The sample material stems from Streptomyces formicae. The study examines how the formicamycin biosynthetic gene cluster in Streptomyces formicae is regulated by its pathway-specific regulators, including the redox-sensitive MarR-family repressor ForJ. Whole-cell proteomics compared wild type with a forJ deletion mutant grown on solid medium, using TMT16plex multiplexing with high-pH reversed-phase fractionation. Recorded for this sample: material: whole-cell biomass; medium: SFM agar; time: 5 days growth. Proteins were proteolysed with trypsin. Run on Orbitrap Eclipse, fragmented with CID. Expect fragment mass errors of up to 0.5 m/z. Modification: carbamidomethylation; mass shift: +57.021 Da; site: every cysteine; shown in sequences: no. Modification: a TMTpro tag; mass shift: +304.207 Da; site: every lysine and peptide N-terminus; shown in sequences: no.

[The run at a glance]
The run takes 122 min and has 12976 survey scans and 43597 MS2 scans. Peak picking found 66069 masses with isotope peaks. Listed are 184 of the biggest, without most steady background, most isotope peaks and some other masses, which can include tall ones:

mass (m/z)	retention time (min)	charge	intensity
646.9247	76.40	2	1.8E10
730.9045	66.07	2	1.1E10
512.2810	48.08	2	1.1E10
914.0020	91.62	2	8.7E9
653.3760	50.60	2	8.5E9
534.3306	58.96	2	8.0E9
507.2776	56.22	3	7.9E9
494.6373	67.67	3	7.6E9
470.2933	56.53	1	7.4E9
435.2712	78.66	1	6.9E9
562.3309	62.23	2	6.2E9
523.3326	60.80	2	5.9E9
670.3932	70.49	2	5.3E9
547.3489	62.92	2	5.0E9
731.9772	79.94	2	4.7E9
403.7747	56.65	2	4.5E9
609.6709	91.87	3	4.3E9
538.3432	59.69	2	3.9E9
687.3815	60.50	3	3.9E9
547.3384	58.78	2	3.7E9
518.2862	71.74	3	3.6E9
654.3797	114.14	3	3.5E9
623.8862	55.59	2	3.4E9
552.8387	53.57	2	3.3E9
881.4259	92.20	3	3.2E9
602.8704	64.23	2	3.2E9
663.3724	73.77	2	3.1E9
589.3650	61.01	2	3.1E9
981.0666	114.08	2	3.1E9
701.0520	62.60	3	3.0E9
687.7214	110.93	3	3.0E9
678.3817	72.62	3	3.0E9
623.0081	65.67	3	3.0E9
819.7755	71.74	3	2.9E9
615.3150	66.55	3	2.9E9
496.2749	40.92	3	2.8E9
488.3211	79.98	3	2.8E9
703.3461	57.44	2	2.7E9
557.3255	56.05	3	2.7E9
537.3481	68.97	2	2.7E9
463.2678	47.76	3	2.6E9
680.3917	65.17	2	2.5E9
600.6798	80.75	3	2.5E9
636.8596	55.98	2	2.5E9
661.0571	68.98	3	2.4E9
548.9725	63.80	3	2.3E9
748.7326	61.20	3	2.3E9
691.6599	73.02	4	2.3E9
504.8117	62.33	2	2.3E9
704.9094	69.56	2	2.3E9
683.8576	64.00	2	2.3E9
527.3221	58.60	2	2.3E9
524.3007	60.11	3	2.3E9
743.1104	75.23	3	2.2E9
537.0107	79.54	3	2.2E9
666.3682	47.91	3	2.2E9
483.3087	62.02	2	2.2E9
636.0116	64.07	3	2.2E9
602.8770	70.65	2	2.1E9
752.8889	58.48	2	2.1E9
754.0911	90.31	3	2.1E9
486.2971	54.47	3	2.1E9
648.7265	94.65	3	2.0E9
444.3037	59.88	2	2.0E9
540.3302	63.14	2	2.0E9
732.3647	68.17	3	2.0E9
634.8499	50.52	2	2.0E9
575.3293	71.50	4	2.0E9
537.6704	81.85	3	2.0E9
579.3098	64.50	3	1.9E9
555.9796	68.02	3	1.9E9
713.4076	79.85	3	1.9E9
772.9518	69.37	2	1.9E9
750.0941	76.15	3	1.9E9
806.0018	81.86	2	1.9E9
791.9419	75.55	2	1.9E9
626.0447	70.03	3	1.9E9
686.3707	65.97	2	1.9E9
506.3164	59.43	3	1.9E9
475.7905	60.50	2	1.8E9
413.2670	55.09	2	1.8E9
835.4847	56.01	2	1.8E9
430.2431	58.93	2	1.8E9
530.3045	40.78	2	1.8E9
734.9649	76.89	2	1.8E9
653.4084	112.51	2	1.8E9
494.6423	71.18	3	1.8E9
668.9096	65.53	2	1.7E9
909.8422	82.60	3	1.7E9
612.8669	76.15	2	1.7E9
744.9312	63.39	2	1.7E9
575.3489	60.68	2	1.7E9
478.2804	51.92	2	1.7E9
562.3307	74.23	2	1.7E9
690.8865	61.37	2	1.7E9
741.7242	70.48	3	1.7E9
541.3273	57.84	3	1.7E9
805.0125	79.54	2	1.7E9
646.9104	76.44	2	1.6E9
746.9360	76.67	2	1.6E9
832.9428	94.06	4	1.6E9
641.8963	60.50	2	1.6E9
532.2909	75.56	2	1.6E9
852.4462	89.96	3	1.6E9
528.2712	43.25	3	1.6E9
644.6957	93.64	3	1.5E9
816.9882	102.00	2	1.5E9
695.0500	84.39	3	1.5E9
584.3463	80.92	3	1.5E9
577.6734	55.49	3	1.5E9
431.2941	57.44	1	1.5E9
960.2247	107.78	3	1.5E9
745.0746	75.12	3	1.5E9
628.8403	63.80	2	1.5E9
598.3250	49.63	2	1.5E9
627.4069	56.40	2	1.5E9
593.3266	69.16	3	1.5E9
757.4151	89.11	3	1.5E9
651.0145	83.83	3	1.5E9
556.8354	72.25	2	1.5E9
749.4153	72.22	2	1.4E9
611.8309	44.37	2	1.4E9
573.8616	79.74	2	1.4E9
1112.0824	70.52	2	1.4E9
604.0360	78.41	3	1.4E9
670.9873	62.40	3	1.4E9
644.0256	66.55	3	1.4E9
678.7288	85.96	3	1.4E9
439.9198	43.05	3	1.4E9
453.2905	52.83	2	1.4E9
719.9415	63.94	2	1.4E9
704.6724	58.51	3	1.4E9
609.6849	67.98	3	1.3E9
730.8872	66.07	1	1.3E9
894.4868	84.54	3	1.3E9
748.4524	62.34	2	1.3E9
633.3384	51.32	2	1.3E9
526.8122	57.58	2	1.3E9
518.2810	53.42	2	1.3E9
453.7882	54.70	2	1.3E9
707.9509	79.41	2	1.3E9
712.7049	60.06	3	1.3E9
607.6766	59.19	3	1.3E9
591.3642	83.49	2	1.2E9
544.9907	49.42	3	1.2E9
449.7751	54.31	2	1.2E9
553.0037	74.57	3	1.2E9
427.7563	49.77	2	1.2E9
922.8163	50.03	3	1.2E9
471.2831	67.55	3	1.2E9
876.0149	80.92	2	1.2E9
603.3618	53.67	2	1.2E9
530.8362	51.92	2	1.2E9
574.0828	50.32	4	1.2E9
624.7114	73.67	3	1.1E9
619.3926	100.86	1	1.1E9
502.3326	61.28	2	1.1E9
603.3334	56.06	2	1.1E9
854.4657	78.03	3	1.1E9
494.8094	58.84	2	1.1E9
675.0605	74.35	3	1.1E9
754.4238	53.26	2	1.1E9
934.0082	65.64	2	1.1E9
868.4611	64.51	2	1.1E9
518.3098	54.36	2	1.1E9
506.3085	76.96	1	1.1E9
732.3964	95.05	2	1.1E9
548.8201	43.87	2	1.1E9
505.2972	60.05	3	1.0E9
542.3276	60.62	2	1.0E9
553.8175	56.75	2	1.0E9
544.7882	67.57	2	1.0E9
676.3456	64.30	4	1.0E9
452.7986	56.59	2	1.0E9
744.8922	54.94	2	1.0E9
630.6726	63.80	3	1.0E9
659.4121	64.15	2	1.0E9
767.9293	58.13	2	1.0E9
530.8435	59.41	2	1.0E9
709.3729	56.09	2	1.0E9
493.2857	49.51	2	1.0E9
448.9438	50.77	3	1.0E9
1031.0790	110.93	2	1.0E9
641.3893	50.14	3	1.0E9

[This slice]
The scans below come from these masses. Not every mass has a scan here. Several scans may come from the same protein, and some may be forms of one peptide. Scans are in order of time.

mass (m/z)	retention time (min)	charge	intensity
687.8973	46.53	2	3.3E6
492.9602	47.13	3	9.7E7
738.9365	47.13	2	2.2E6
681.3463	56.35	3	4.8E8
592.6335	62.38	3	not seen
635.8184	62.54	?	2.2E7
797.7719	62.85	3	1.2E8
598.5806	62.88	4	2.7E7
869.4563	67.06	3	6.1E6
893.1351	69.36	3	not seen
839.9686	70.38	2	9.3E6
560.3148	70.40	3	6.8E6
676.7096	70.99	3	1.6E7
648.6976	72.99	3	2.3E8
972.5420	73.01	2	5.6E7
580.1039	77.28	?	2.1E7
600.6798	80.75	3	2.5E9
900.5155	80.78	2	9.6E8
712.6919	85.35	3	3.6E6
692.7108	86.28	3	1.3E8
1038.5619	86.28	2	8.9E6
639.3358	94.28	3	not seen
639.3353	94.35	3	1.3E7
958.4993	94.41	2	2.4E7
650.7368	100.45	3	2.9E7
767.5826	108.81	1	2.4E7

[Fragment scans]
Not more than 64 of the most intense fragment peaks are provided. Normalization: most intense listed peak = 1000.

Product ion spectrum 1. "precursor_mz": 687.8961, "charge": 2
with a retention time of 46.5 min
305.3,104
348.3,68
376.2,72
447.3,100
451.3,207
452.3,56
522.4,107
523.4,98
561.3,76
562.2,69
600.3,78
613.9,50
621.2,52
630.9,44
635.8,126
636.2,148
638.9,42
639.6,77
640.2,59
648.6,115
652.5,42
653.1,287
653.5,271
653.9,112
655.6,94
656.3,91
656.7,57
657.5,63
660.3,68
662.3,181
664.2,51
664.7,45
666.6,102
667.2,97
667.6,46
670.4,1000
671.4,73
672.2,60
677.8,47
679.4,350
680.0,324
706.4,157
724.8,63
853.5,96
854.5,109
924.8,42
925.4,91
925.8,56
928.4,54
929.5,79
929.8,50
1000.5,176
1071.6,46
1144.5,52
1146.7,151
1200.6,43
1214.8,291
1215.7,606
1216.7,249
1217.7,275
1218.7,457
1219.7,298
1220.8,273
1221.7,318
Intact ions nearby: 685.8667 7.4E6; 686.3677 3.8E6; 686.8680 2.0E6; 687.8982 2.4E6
Fragment matches:
348.3,a1
376.2,b1
447.3,b2
451.3,y1
452.3,y1 iso1
522.4,y2
561.3,b3
662.3,a4
853.5,b5
928.4,y5
Candidates, best first: {"AANEYAK": "likely, 65%"}

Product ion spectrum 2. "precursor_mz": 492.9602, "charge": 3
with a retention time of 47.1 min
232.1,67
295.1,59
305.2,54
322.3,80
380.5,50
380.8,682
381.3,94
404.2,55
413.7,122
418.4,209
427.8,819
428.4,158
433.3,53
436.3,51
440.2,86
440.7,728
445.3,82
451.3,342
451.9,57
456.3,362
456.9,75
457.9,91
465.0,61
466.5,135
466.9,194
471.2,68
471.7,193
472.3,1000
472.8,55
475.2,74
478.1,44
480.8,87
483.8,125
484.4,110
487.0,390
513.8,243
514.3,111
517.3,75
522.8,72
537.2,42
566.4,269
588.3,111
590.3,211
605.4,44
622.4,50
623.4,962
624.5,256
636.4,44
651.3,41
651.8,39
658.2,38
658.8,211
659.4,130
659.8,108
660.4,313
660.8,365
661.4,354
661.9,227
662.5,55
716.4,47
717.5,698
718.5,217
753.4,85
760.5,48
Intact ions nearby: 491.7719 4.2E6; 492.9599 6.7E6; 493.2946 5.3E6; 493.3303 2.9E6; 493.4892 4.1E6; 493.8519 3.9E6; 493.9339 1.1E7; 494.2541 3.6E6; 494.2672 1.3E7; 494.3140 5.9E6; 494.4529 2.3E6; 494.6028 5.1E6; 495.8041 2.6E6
Fragment matches:
380.8,y4(2+)
404.2,b1
427.8,b5(2+)
445.3,y5(2+)
451.3,y1
456.3,b6(2+)
480.8,y6(2+)
487.0,precursor-H2O(3+)
513.8,b7(2+)
517.3,b2
566.4,y2
588.3,b3
605.4,y3-H2O
623.4,y3
624.5,y3 iso1
717.5,b4
718.5,b4 iso1
760.5,y4
Candidates, best first: {"VIAEHGDK": "near certain, 99%"}

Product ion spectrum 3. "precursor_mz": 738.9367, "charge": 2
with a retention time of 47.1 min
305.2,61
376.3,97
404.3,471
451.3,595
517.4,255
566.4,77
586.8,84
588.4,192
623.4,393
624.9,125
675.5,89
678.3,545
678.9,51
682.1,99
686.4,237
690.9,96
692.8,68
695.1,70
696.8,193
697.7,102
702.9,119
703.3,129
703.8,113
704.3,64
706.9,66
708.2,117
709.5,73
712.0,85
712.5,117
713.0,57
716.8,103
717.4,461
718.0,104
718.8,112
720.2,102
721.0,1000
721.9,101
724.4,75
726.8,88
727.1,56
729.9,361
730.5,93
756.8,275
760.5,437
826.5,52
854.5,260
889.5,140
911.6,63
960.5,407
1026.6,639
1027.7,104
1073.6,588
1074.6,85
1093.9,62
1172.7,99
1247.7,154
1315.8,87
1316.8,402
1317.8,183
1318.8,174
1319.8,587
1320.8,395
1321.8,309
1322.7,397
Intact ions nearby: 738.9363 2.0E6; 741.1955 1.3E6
The same neutral mass as scan 2, in a different charge state and at about the same time. The peaks in common include that scan's b1, b2, b3, b4, y1, y2, y3 and y4.
Fragment matches:
376.3,a1
404.3,b1
451.3,y1
517.4,b2
566.4,y2
588.4,b3
623.4,y3
717.4,b4
729.9,precursor-H2O(2+)
760.5,y4
826.5,a5
854.5,b5
889.5,y5
911.6,b6
960.5,y6
1026.6,b7
1027.7,b7 iso1
1073.6,y7
1074.6,y7 iso1
Candidates, best first: {"VIAEHGDK": "near certain, 99%"}

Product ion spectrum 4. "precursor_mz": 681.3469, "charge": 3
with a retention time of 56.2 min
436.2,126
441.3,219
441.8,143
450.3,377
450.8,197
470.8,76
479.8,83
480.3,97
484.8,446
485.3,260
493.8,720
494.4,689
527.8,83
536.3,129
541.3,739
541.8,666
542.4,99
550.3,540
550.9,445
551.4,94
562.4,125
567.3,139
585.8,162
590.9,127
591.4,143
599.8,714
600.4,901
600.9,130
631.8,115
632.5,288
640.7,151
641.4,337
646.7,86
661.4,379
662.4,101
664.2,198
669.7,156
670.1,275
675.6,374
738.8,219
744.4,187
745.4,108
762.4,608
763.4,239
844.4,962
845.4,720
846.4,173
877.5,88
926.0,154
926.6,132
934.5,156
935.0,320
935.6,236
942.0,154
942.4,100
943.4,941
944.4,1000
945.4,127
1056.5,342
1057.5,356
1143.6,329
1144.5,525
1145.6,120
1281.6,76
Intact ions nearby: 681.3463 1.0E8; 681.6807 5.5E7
Fragment matches:
450.3,b5(2+)
493.8,b6(2+)
550.3,b7(2+)
562.4,b2
567.3,y4
590.9,b8-H2O(2+)
599.8,b8(2+)
640.7,y10(2+)
661.4,b3
662.4,b3 iso1
664.2,y5-NH3
675.6,precursor-H2O(3+)
744.4,b4-H2O
762.4,b4
763.4,b4 iso1
844.4,y6
935.0,b13(2+)
943.4,y7
1056.5,y8
1143.6,y9
Candidates, best first: {"EQVTHSLVYNYNDR": "near certain, 99%"}

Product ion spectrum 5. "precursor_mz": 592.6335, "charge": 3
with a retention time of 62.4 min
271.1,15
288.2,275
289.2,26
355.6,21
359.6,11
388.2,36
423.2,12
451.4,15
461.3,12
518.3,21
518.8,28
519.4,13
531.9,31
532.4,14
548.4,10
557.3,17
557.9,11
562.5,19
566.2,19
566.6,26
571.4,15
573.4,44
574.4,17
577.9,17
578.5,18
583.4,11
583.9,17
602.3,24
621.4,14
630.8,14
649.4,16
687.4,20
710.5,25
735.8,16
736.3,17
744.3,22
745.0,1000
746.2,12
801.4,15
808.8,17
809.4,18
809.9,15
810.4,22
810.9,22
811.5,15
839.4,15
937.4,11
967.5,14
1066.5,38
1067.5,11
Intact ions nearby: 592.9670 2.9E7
Fragment matches:
288.2,y2
355.6,y6(2+)
518.3,b2
573.4,y5
574.4,y5 iso1
602.3,b8(2+)
710.5,y6
745.0,b11(2+)
1066.5,b7
1067.5,b7 iso1
Candidates, best first: {"VNMCGAEHGLDLR": "near certain, 99%"}

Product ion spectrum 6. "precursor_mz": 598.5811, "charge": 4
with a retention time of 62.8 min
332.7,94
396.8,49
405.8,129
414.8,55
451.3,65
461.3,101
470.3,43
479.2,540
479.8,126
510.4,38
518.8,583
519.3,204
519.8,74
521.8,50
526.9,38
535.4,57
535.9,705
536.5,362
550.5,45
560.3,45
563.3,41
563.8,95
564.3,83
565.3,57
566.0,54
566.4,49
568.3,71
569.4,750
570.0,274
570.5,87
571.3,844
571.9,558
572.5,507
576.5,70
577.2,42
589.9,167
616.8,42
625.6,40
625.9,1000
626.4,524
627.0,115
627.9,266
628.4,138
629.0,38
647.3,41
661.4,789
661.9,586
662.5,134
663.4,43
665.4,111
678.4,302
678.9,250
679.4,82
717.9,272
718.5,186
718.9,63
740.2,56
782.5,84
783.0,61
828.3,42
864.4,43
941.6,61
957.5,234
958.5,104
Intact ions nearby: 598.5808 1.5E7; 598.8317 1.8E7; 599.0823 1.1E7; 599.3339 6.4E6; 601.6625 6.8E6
Fragment matches:
332.7,y3(2+)
461.3,y5(2+)
479.2,y10(3+) or b6(2+)
518.8,y6(2+)
536.5,a3
564.3,b3
569.4,y7(2+)
571.3,b8(2+)
625.9,y8(2+)
627.9,b9(2+)
661.4,y9(2+)
665.4,b4
678.4,b10(2+)
717.9,y10(2+)
782.5,y11(2+)
828.3,b5
957.5,b6
958.5,b6 iso1
Candidates, best first: {"STATYEIAITDEQGKR": "near certain, 99%"}

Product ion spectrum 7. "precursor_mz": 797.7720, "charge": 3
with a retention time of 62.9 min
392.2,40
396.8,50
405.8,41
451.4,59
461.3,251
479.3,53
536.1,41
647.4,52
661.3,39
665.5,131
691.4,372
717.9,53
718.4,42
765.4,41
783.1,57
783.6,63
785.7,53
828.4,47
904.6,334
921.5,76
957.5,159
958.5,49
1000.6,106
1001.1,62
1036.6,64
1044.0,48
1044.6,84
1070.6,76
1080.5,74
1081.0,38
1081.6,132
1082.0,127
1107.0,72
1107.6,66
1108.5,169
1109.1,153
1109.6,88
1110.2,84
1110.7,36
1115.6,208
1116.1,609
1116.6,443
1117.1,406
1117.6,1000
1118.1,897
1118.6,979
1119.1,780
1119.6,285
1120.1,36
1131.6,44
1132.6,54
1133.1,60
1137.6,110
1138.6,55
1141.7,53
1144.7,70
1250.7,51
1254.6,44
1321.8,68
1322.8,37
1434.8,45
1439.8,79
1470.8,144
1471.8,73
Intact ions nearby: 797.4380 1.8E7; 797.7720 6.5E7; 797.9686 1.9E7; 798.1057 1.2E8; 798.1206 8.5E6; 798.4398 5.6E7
Same neutral mass as scan 6, in a different charge state and at about the same time. Recurring here: that scan's b4, b5, b6, y5(2+) and y10(2+).
Fragment matches:
392.2,b1
396.8,y4(2+)
461.3,y5(2+)
665.5,b4
717.9,y10(2+)
828.4,b5
904.6,y5-NH3
921.5,y5
957.5,b6
958.5,b6 iso1
1000.6,y15(2+)
1036.6,y6
1070.6,b7
1109.1,b15(2+)
1137.6,y7
1138.6,y7 iso1
1141.7,b8
1250.7,y8
1254.6,b9
1321.8,y9
1322.8,y9 iso1
1434.8,y10
1470.8,b11
1471.8,b11 iso1
Candidates, best first: {"STATYEIAITDEQGKR": "near certain, 99%"}

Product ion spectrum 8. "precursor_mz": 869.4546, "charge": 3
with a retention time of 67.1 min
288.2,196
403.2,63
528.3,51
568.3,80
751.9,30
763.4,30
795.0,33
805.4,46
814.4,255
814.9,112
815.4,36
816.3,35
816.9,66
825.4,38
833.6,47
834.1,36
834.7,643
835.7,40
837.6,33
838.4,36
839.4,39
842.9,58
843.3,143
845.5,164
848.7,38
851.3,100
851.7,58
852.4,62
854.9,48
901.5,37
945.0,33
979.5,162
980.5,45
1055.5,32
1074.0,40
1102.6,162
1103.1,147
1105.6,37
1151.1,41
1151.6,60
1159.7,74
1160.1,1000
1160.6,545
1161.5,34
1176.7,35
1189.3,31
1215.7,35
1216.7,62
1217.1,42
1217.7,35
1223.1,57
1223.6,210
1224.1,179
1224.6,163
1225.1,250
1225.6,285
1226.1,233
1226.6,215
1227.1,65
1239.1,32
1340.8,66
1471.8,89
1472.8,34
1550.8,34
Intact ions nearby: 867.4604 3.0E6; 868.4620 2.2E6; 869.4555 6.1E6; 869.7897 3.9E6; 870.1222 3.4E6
Fragment matches:
288.2,y2
568.3,b8(2+)
763.4,b5
795.0,b13(2+)
805.4,y7
814.4,y16(2+) or b14-H2O(2+)
843.3,b15-H2O(2+) or b15-NH3(2+)
901.5,b16(2+)
945.0,b17(2+)
979.5,b7
980.5,b7 iso1
1102.6,b20(2+)
1105.6,y11
1160.1,b21(2+)
1176.7,y12
1215.7,b9-NH3
1216.7,b22(2+)
1471.8,y15
1472.8,y15 iso1
Candidates, best first: {"GVCAATDRPVVASGGVSSLDDLR": "near certain, 99%"}

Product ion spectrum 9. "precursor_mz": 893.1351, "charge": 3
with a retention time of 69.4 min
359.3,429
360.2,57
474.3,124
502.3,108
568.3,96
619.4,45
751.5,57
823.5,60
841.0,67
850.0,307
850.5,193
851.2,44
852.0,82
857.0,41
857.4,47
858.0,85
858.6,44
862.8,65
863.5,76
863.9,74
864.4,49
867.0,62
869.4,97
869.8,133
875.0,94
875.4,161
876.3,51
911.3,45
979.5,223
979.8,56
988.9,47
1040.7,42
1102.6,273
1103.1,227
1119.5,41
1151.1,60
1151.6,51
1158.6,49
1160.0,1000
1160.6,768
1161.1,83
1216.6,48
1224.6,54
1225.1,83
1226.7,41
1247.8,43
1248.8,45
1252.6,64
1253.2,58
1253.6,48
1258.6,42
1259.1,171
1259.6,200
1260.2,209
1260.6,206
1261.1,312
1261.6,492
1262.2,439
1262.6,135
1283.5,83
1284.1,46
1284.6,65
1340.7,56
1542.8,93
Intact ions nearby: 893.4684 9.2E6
Relative to scan 8, the neutral mass is about 71.04 Da heavier. Shared peaks include that scan's b7, b8(2+), b20(2+), b21(2+) and b22(2+). Shifted by that mass: scan 8's y2 to 359.3 (y3 here), y12 to 1247.8 (y13 here), y15 to 1542.8 (y16 here).
Fragment matches:
359.3,y3
360.2,y3 iso1
474.3,y4
568.3,b8(2+)
751.5,b12(2+)
823.5,b14(2+)
841.0,y17-H2O(2+)
850.0,y17(2+)
852.0,b15(2+)
979.5,b7
988.9,b18(2+)
1102.6,b20(2+)
1151.1,b21-H2O(2+)
1160.0,b21(2+)
1216.6,b22(2+)
1247.8,y13
1542.8,y16
Candidates, best first: {"GVCAATDRPVVASGGVSSLDDLRA": "near certain, 99%"}

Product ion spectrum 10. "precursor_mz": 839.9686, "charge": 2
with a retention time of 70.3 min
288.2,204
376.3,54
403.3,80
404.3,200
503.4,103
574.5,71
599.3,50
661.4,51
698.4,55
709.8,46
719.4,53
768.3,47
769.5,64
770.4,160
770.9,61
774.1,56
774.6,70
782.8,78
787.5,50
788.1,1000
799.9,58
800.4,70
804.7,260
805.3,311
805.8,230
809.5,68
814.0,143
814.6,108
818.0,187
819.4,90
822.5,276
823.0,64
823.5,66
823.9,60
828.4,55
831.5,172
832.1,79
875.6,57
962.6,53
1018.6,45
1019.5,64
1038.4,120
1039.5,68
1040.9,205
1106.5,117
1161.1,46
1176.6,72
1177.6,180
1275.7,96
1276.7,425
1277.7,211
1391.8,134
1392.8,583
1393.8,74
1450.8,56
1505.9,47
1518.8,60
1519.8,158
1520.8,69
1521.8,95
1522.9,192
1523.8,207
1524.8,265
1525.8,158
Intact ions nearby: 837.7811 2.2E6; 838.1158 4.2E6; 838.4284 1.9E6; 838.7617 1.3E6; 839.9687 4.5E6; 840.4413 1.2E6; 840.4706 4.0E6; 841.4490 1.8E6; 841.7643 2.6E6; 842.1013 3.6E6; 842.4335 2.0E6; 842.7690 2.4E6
Against scan 8, this peptide measures about 927.42 Da lighter. Shared peaks include scan 8's y2, y7 and y12.
Fragment matches:
288.2,y2
376.3,a1
403.3,y3
404.3,b1
503.4,b2
574.5,b3
661.4,b4
787.5,y7-H2O
805.3,y7
1018.6,y10
1176.6,y12
1275.7,y13
1276.7,b11
1277.7,b11 iso1
1391.8,b12
Candidates, best first: {"VVASGGVSSLDDLR": "near certain, 99%"}

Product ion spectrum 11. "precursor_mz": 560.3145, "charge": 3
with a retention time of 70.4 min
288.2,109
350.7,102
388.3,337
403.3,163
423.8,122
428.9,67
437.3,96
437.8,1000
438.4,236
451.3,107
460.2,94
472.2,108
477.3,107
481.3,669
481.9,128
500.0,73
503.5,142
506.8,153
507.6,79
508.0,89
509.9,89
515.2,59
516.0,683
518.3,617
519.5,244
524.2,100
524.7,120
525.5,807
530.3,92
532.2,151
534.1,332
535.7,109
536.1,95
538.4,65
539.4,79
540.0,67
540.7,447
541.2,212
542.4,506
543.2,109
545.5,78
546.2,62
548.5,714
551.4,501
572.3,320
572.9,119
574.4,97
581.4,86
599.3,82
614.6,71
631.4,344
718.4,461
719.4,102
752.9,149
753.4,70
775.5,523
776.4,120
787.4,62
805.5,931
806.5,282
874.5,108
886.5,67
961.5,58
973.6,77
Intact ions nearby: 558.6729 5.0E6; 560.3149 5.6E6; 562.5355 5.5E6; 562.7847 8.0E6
The same neutral mass as scan 10, at another charge and at about the same time. Shared peaks include scan 10's b2, b3, y2, y3 and y7.
Fragment matches:
288.2,y2
403.3,y3
428.9,b7-H2O(2+)
437.8,b7(2+)
481.3,y9(2+) or b8(2+)
503.5,b2
509.9,y10(2+)
516.0,b9-H2O(2+)
518.3,y4
524.7,b9(2+)
572.3,b10-H2O(2+)
574.4,b3
581.4,b10(2+)
631.4,y5
718.4,y6
719.4,y6 iso1
752.9,b13(2+)
775.5,b6
776.4,b6 iso1
787.4,y7-H2O
805.5,y7
806.5,y7 iso1
874.5,b7
886.5,y8-H2O
Candidates, best first: {"VVASGGVSSLDDLR": "near certain, 99%"}

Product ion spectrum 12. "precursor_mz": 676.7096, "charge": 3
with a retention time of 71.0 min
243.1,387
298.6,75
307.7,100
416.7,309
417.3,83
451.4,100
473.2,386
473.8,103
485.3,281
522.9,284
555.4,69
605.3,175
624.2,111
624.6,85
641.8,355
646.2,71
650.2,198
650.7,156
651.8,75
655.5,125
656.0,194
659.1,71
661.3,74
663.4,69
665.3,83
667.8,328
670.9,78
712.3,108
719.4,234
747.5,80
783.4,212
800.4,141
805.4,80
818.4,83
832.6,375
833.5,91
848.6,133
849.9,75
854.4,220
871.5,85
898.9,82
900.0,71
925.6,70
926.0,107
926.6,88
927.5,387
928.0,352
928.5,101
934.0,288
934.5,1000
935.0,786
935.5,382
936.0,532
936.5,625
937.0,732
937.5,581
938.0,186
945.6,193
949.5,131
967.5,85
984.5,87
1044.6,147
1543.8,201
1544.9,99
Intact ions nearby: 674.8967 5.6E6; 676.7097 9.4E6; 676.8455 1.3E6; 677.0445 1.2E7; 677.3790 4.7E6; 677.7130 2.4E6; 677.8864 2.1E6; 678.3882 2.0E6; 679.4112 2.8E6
Fragment matches:
243.1,y4(2+)
307.7,y5(2+)
416.7,b5(2+)
485.3,y4
522.9,b7(2+)
605.3,b3
655.5,y12(2+)
670.9,precursor-H2O(3+)
712.3,y13(2+)
719.4,b4
783.4,y7-NH3
800.4,y7
805.4,y15(2+)
832.6,b5
833.5,b5 iso1
854.4,y8-NH3
871.5,y8
928.0,b15(2+)
945.6,b6
967.5,y9-NH3
984.5,y9
1044.6,b7
1543.8,b12
1544.9,b12 iso1
Candidates, best first: {"NGENLLVLAGEEPGRR": "near certain, 99%"}

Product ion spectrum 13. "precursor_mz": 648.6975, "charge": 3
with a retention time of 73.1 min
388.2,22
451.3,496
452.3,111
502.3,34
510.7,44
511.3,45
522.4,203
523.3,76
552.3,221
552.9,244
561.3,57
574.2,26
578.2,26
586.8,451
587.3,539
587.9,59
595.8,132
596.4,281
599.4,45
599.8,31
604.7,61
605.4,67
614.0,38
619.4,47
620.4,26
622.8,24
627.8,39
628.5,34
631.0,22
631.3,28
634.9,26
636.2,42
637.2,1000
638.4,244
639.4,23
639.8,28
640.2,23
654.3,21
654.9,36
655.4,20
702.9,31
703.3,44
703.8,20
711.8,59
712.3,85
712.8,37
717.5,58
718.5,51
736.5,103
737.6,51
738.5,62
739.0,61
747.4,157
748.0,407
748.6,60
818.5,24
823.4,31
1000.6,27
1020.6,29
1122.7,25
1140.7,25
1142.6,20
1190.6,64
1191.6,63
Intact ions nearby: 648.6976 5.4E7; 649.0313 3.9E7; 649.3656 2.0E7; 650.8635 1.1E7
Fragment matches:
451.3,y1
452.3,y1 iso1
522.4,y2
523.3,y2 iso1
552.3,b8-H2O(2+)
595.8,b9-H2O(2+)
619.4,y3-H2O
637.2,y3
638.4,y3 iso1
712.3,b11(2+)
717.5,b4
736.5,y4
737.6,y4 iso1
747.4,b12(2+)
818.5,b5
823.4,y5
1020.6,b7
Candidates, best first: {"LDALTDSTSVDAK": "near certain, 99%"}

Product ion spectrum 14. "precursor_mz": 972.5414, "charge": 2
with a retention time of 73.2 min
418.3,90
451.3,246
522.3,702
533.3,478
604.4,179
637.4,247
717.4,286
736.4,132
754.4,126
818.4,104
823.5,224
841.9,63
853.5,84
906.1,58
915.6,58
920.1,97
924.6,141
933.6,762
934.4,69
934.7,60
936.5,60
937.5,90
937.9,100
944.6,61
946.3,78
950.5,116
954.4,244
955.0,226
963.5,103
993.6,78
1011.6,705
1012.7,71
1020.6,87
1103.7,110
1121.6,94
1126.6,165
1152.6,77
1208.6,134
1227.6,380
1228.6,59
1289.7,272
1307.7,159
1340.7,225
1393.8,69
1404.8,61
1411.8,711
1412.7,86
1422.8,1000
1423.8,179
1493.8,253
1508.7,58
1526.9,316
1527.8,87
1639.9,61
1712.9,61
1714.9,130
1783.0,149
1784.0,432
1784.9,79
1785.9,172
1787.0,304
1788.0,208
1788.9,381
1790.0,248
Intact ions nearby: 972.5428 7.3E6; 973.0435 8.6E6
Same neutral mass as scan 13, in a different charge state and at about the same time. The peaks in common include scan 13's b4, b5, b7, y1, y2, y3, y4 and y5.
Fragment matches:
418.3,b1
451.3,y1
522.3,y2
533.3,b2
604.4,b3
637.4,y3
717.4,b4
736.4,y4
818.4,b5
823.5,y5
915.6,b6-H2O
924.6,y6
933.6,b6
934.4,b6 iso1
963.5,precursor-H2O(2+)
993.6,y7-H2O
1011.6,y7
1012.7,y7 iso1
1020.6,b7
1103.7,b8-H2O
1121.6,b8
1126.6,y8
1208.6,b9
1227.6,y9
1228.6,y9 iso1
1289.7,b10-H2O
1307.7,b10
1340.7,y10
1393.8,y11-H2O
1404.8,b11-H2O
1411.8,y11
1412.7,y11 iso1
1422.8,b11
1423.8,b11 iso1
1493.8,b12
1508.7,y12-H2O
1526.9,y12
1527.8,y12 iso1
Candidates, best first: {"LDALTDSTSVDAK": "near certain, 99%"}

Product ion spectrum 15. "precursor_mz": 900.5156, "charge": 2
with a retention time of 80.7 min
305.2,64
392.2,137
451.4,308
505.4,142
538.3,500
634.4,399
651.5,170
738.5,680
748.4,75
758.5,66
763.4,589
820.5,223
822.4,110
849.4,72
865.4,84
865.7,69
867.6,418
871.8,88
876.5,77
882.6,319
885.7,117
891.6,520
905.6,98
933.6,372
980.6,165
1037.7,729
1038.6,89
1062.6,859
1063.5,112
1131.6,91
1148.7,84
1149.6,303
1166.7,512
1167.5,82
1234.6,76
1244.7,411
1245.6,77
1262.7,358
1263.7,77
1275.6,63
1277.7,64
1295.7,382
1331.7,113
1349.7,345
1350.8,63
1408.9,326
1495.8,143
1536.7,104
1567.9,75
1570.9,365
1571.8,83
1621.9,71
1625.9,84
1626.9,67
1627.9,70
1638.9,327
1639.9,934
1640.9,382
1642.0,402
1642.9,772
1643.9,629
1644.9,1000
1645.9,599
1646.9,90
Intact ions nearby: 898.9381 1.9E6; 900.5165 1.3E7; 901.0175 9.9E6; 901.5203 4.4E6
Fragment matches:
392.2,b1
451.4,y1
505.4,b2
538.3,y2
634.4,b3
651.5,y3
738.5,y4
763.4,b4
820.5,b5
849.4,y5-H2O
867.6,y5
891.6,precursor-H2O(2+)
905.6,a6
933.6,b6
980.6,y6
1037.7,y7
1038.6,y7 iso1
1062.6,b7
1063.5,b7 iso1
1131.6,b8-H2O
1148.7,y8-H2O
1149.6,b8
1166.7,y8
1167.5,y8 iso1
1244.7,b9-H2O
1245.6,b9-H2O iso1
1262.7,b9
1263.7,b9 iso1
1277.7,y9-H2O
1295.7,y9
1331.7,b10-H2O
1349.7,b10
1350.8,b10 iso1
1408.9,y10
Candidates, best first: {"SLEEGLESLSK": "near certain, 99%"}

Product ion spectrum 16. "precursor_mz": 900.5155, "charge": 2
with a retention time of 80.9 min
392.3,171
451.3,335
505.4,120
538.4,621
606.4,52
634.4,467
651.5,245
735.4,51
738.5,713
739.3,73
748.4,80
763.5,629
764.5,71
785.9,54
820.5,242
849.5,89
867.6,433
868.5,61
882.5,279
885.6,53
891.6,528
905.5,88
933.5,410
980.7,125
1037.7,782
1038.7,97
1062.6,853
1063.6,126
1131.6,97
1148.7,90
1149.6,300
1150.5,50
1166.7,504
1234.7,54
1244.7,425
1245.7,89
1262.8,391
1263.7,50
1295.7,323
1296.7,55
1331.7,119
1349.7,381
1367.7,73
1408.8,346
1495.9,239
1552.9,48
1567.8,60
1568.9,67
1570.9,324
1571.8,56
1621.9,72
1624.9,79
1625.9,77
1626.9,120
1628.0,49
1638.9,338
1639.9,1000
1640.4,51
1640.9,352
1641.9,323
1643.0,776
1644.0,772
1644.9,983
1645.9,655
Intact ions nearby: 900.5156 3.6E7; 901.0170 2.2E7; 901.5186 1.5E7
The same precursor as scan 15 and at about the same time. The peaks in common include that scan's y3, y4, y5, y6, y7, y8, y9 and y10.
Fragment matches:
392.3,b1
451.3,y1
505.4,b2
538.4,y2
606.4,a3
634.4,b3
651.5,y3
735.4,a4
738.5,y4
739.3,y4 iso1
763.5,b4
764.5,b4 iso1
820.5,b5
849.5,y5-H2O
867.6,y5
868.5,y5 iso1
891.6,precursor-H2O(2+)
905.5,a6
933.5,b6
980.7,y6
1037.7,y7
1038.7,y7 iso1
1062.6,b7
1063.6,b7 iso1
1131.6,b8-H2O
1148.7,y8-H2O
1149.6,b8
1150.5,b8 iso1
1166.7,y8
1234.7,a9
1244.7,b9-H2O
1245.7,b9-H2O iso1
1262.8,b9
1263.7,b9 iso1
1295.7,y9
1296.7,y9 iso1
1331.7,b10-H2O
1349.7,b10
1408.8,y10
Candidates, best first: {"SLEEGLESLSK": "near certain, 99%"}

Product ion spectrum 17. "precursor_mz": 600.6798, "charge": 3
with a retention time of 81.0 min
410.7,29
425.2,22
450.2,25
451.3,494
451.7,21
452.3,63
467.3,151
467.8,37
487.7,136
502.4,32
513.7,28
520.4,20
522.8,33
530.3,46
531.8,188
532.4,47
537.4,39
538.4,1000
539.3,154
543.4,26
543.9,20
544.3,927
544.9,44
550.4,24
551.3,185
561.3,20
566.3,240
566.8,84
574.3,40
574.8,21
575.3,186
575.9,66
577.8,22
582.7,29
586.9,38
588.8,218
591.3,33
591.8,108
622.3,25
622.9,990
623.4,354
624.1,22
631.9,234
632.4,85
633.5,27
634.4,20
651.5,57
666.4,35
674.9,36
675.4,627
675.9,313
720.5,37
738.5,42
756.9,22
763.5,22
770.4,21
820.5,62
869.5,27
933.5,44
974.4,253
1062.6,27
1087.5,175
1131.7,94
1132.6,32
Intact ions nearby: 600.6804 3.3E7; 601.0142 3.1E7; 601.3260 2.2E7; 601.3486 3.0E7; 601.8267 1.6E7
Same neutral mass as scan 15, at another charge and at about the same time. Recurring here: that scan's b4, b5, b6, b7, y1, y2, y3 and y4.
Fragment matches:
451.3,y1
467.3,b6(2+)
520.4,y2-H2O
531.8,b7(2+)
538.4,y2
539.3,y2 iso1
566.3,b8-H2O(2+)
622.9,b9-H2O(2+)
631.9,b9(2+)
651.5,y3
675.4,b10(2+)
720.5,y4-H2O
738.5,y4
763.5,b4
820.5,b5
933.5,b6
1062.6,b7
1131.7,b8-H2O
1132.6,b8-H2O iso1
Candidates, best first: {"SLEEGLESLSK": "near certain, 99%"}

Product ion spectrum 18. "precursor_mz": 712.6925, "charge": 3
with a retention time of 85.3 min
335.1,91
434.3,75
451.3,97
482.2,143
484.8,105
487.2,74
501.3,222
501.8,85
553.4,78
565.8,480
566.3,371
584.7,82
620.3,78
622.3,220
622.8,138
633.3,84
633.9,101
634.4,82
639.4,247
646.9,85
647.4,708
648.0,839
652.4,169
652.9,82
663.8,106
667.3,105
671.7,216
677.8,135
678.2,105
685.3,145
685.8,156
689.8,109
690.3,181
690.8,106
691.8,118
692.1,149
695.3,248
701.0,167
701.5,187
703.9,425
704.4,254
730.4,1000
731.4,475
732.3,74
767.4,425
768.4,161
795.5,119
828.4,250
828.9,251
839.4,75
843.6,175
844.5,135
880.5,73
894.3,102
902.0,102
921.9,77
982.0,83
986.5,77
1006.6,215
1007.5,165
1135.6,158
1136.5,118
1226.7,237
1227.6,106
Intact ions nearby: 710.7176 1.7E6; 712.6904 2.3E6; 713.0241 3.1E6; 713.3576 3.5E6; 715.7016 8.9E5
Fragment matches:
434.3,b1
501.3,b5(2+)
565.8,b6(2+)
620.3,b2
633.3,y5
647.4,b7(2+)
685.8,y11(2+)
703.9,b8(2+)
730.4,y6
731.4,y6 iso1
767.4,b3
768.4,b3 iso1
1006.6,y8
1007.5,y8 iso1
1135.6,y9
1136.5,y9 iso1
Candidates, best first: {"EWFPHEYIPWSQGR": "near certain, 99%"}

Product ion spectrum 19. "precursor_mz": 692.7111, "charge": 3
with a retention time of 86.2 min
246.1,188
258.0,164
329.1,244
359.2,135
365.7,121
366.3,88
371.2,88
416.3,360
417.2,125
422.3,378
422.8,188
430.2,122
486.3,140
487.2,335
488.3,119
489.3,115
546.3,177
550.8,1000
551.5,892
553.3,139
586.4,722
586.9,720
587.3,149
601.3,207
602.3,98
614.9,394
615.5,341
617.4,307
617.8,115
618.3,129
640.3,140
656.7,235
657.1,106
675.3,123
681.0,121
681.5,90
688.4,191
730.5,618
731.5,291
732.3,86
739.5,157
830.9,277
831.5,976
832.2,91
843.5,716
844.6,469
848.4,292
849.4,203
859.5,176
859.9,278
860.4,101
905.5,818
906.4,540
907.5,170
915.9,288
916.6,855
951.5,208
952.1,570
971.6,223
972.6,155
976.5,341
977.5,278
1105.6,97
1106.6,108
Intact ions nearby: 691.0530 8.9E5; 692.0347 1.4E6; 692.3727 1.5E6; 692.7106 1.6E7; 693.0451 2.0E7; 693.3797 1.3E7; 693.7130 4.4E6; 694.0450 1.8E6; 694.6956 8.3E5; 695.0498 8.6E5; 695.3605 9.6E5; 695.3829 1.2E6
Fragment matches:
246.1,y2
359.2,y3
416.3,y4
417.2,y4 iso1
487.2,y5
488.3,y5 iso1
546.3,b2
553.3,y11(2+)
586.4,b8(2+)
601.3,y6
602.3,y6 iso1
614.9,b9(2+)
617.4,b3 or y12(2+)
688.4,y7
730.5,b4 or y14(2+)
830.9,b13(2+)
843.5,b5
844.6,b5 iso1
848.4,y8
849.4,y8 iso1
859.9,b14(2+)
905.5,y9
906.4,y9 iso1
951.5,b16(2+)
971.6,b6
972.6,b6 iso1
976.5,y10
1105.6,y11
Candidates, best first: {"LQALIQEAGCSNAGLAR": "near certain, 99%"}

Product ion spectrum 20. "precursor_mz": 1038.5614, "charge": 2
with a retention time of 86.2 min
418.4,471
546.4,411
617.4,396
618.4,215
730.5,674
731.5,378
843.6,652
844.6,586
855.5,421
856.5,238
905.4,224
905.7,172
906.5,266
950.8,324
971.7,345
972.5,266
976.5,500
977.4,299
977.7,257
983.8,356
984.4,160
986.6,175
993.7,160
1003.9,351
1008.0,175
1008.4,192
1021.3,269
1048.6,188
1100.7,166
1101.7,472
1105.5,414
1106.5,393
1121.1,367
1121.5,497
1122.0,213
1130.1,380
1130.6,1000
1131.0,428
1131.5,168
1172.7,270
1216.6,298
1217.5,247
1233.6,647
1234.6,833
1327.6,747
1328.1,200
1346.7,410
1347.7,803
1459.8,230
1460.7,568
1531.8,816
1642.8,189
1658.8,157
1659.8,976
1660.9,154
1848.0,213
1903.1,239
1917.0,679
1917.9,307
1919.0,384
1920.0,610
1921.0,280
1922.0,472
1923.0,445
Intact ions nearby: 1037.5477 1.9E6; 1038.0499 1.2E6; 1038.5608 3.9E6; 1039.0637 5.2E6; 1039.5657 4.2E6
The same neutral mass as scan 19, at another charge and at about the same time. Recurring here: that scan's b2, b5, b6, y9, y10 and y11.
Fragment matches:
418.4,b1
546.4,b2
617.4,b3
730.5,b4
731.5,b4 iso1
843.6,b5
905.4,y9
971.7,b6
972.5,b6 iso1
976.5,y10
977.4,y10 iso1
1100.7,b7
1105.5,y11
1216.6,y12-NH3
1217.5,y12-NH3 iso1
1233.6,y12
1346.7,y13
1459.8,y14
1658.8,y16
Candidates, best first: {"LQALIQEAGCSNAGLAR": "near certain, 99%"}

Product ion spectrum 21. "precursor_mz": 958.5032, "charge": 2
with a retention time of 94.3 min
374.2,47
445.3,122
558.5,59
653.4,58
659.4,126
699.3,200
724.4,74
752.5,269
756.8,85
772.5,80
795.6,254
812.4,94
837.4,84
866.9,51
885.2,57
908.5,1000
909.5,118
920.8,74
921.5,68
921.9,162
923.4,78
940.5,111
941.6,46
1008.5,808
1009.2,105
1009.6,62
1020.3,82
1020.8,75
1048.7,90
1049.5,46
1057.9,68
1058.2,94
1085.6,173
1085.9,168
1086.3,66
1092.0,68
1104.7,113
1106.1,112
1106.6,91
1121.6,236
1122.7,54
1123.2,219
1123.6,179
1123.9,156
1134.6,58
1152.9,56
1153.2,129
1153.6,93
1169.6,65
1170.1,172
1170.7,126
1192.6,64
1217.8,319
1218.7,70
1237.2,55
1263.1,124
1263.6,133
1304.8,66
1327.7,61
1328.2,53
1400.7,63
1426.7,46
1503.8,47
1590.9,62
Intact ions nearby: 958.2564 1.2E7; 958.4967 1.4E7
Fragment matches:
653.4,b4
699.3,y6
724.4,b5
795.6,b6
812.4,y7
908.5,b7
909.5,b7 iso1
1008.5,y9
1104.7,b9
1121.6,y10
1122.7,y10 iso1
1192.6,y11
1217.8,b10
1218.7,b10 iso1
1263.6,y12
1304.8,b11
1426.7,y13
1503.8,b13
1590.9,b14
Candidates, best first: {"GGAYAALPVISQASCF": "near certain, 99%"}

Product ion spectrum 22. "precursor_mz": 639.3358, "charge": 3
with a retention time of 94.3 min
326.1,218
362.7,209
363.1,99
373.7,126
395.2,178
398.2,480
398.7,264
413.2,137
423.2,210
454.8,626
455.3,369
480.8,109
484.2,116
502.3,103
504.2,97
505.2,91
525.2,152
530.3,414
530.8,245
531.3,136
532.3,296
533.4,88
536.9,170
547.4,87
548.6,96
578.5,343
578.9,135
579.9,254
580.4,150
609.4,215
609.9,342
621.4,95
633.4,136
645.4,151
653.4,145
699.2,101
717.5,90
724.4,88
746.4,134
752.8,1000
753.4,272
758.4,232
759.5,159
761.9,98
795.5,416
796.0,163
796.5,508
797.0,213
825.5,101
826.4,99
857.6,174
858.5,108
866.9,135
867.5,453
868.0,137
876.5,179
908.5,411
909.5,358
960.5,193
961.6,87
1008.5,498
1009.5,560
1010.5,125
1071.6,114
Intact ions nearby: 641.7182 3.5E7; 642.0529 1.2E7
Same neutral mass as scan 21, in a different charge state and at about the same time. Shared peaks include scan 21's b4, b5, b6, b7, y6 and y9.
Fragment matches:
326.1,y2
395.2,y3-H2O
413.2,y3
484.2,y4
609.4,b10(2+)
653.4,b4
699.2,y6
724.4,b5
752.8,b13(2+)
795.5,b6
796.0,b14(2+)
908.5,b7
1008.5,y9
Candidates, best first: {"GGAYAALPVISQASCF": "very likely, 90%"}

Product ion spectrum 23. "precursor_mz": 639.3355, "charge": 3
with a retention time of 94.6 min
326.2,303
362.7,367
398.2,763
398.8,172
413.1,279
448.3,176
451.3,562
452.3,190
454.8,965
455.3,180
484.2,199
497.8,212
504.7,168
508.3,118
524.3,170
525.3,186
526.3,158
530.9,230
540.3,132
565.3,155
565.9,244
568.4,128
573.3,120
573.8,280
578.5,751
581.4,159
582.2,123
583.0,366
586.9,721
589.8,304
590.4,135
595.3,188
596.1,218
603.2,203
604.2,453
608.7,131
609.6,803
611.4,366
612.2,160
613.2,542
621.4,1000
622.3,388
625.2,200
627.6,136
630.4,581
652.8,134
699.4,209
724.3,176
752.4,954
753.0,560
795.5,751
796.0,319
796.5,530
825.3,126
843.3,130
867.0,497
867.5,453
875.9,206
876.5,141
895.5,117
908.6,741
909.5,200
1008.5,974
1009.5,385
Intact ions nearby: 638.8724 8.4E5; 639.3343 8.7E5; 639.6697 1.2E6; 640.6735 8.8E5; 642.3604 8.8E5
Same precursor as scan 22 and at about the same time. Recurring here: scan 22's b10(2+), b13(2+), b14(2+), y2, y3, y4, y6 and y9.
Fragment matches:
326.2,y2
413.1,y3
484.2,y4
595.3,y5-NH3
609.6,b10(2+)
652.8,b11(2+)
699.4,y6
724.3,b5
752.4,b13(2+)
795.5,b6
796.0,b14(2+)
875.9,b15(2+)
908.6,b7
909.5,b7 iso1
1008.5,y9
1009.5,y9 iso1
Candidates, best first: {"GGAYAALPVISQASCF": "very likely, 90%"}

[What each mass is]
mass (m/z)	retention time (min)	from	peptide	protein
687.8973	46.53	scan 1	AANEYAK (uncertain)	histidine kinase (A0A291QG21), if the peptide is right
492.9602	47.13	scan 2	VIAEHGDK	priA
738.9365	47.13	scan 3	VIAEHGDK	priA
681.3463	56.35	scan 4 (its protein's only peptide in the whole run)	EQVTHSLVYNYNDR	rplT (rests on one peptide)
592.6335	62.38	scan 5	VNMCGAEHGLDLR	Putative transcriptional regulator (A0A291QAQ6)
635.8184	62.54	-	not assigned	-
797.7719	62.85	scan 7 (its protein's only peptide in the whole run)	STATYEIAITDEQGKR	ComA operon protein 2 (A0A291Q5J0) (rests on one peptide)
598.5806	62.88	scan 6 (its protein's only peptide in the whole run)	STATYEIAITDEQGKR	ComA operon protein 2 (A0A291Q5J0) (rests on one peptide)
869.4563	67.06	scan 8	GVCAATDRPVVASGGVSSLDDLR	priA
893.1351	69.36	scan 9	GVCAATDRPVVASGGVSSLDDLRA	priA
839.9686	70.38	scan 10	VVASGGVSSLDDLR	priA
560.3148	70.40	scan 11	VVASGGVSSLDDLR	priA
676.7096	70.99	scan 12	NGENLLVLAGEEPGRR	histidine kinase (A0A291QG21)
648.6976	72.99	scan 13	LDALTDSTSVDAK	atpH
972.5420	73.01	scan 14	LDALTDSTSVDAK	atpH
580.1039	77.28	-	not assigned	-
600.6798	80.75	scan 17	SLEEGLESLSK	atpH
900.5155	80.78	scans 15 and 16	SLEEGLESLSK	atpH
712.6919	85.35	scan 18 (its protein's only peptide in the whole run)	EWFPHEYIPWSQGR	Putative acyl-ACP desaturase, Stearoyl-ACP desaturase (A0A291QJR3) (rests on one peptide)
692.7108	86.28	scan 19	LQALIQEAGCSNAGLAR	Putative transcriptional regulator (A0A291QAQ6)
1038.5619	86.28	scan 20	LQALIQEAGCSNAGLAR	Putative transcriptional regulator (A0A291QAQ6)
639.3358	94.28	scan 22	GGAYAALPVISQASCF	2',3'-cyclic-nucleotide 2'-phosphodiesterase (A0A291Q5V7)
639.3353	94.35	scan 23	GGAYAALPVISQASCF	2',3'-cyclic-nucleotide 2'-phosphodiesterase (A0A291Q5V7)
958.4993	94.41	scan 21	GGAYAALPVISQASCF	2',3'-cyclic-nucleotide 2'-phosphodiesterase (A0A291Q5V7)
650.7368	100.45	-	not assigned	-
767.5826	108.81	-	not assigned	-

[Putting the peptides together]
- Scans 2, 3, 8, 9, 10 and 11: 4 peptides of Phosphoribosyl isomerase A (priA, A0A291Q6C7). These scans cover residues 117-124 and 184-207 of its 242 residues.
- Scans 5, 19 and 20: 2 peptides of Putative transcriptional regulator (KY5_3559c, A0A291QAQ6). These scans cover residues 15-31 and 33-45 of its 462 residues.
- Scans 13, 14, 15, 16 and 17: 2 peptides of ATP synthase subunit delta (atpH, A0A291QG59). These scans cover residues 18-30 and 184-194 of its 274 residues.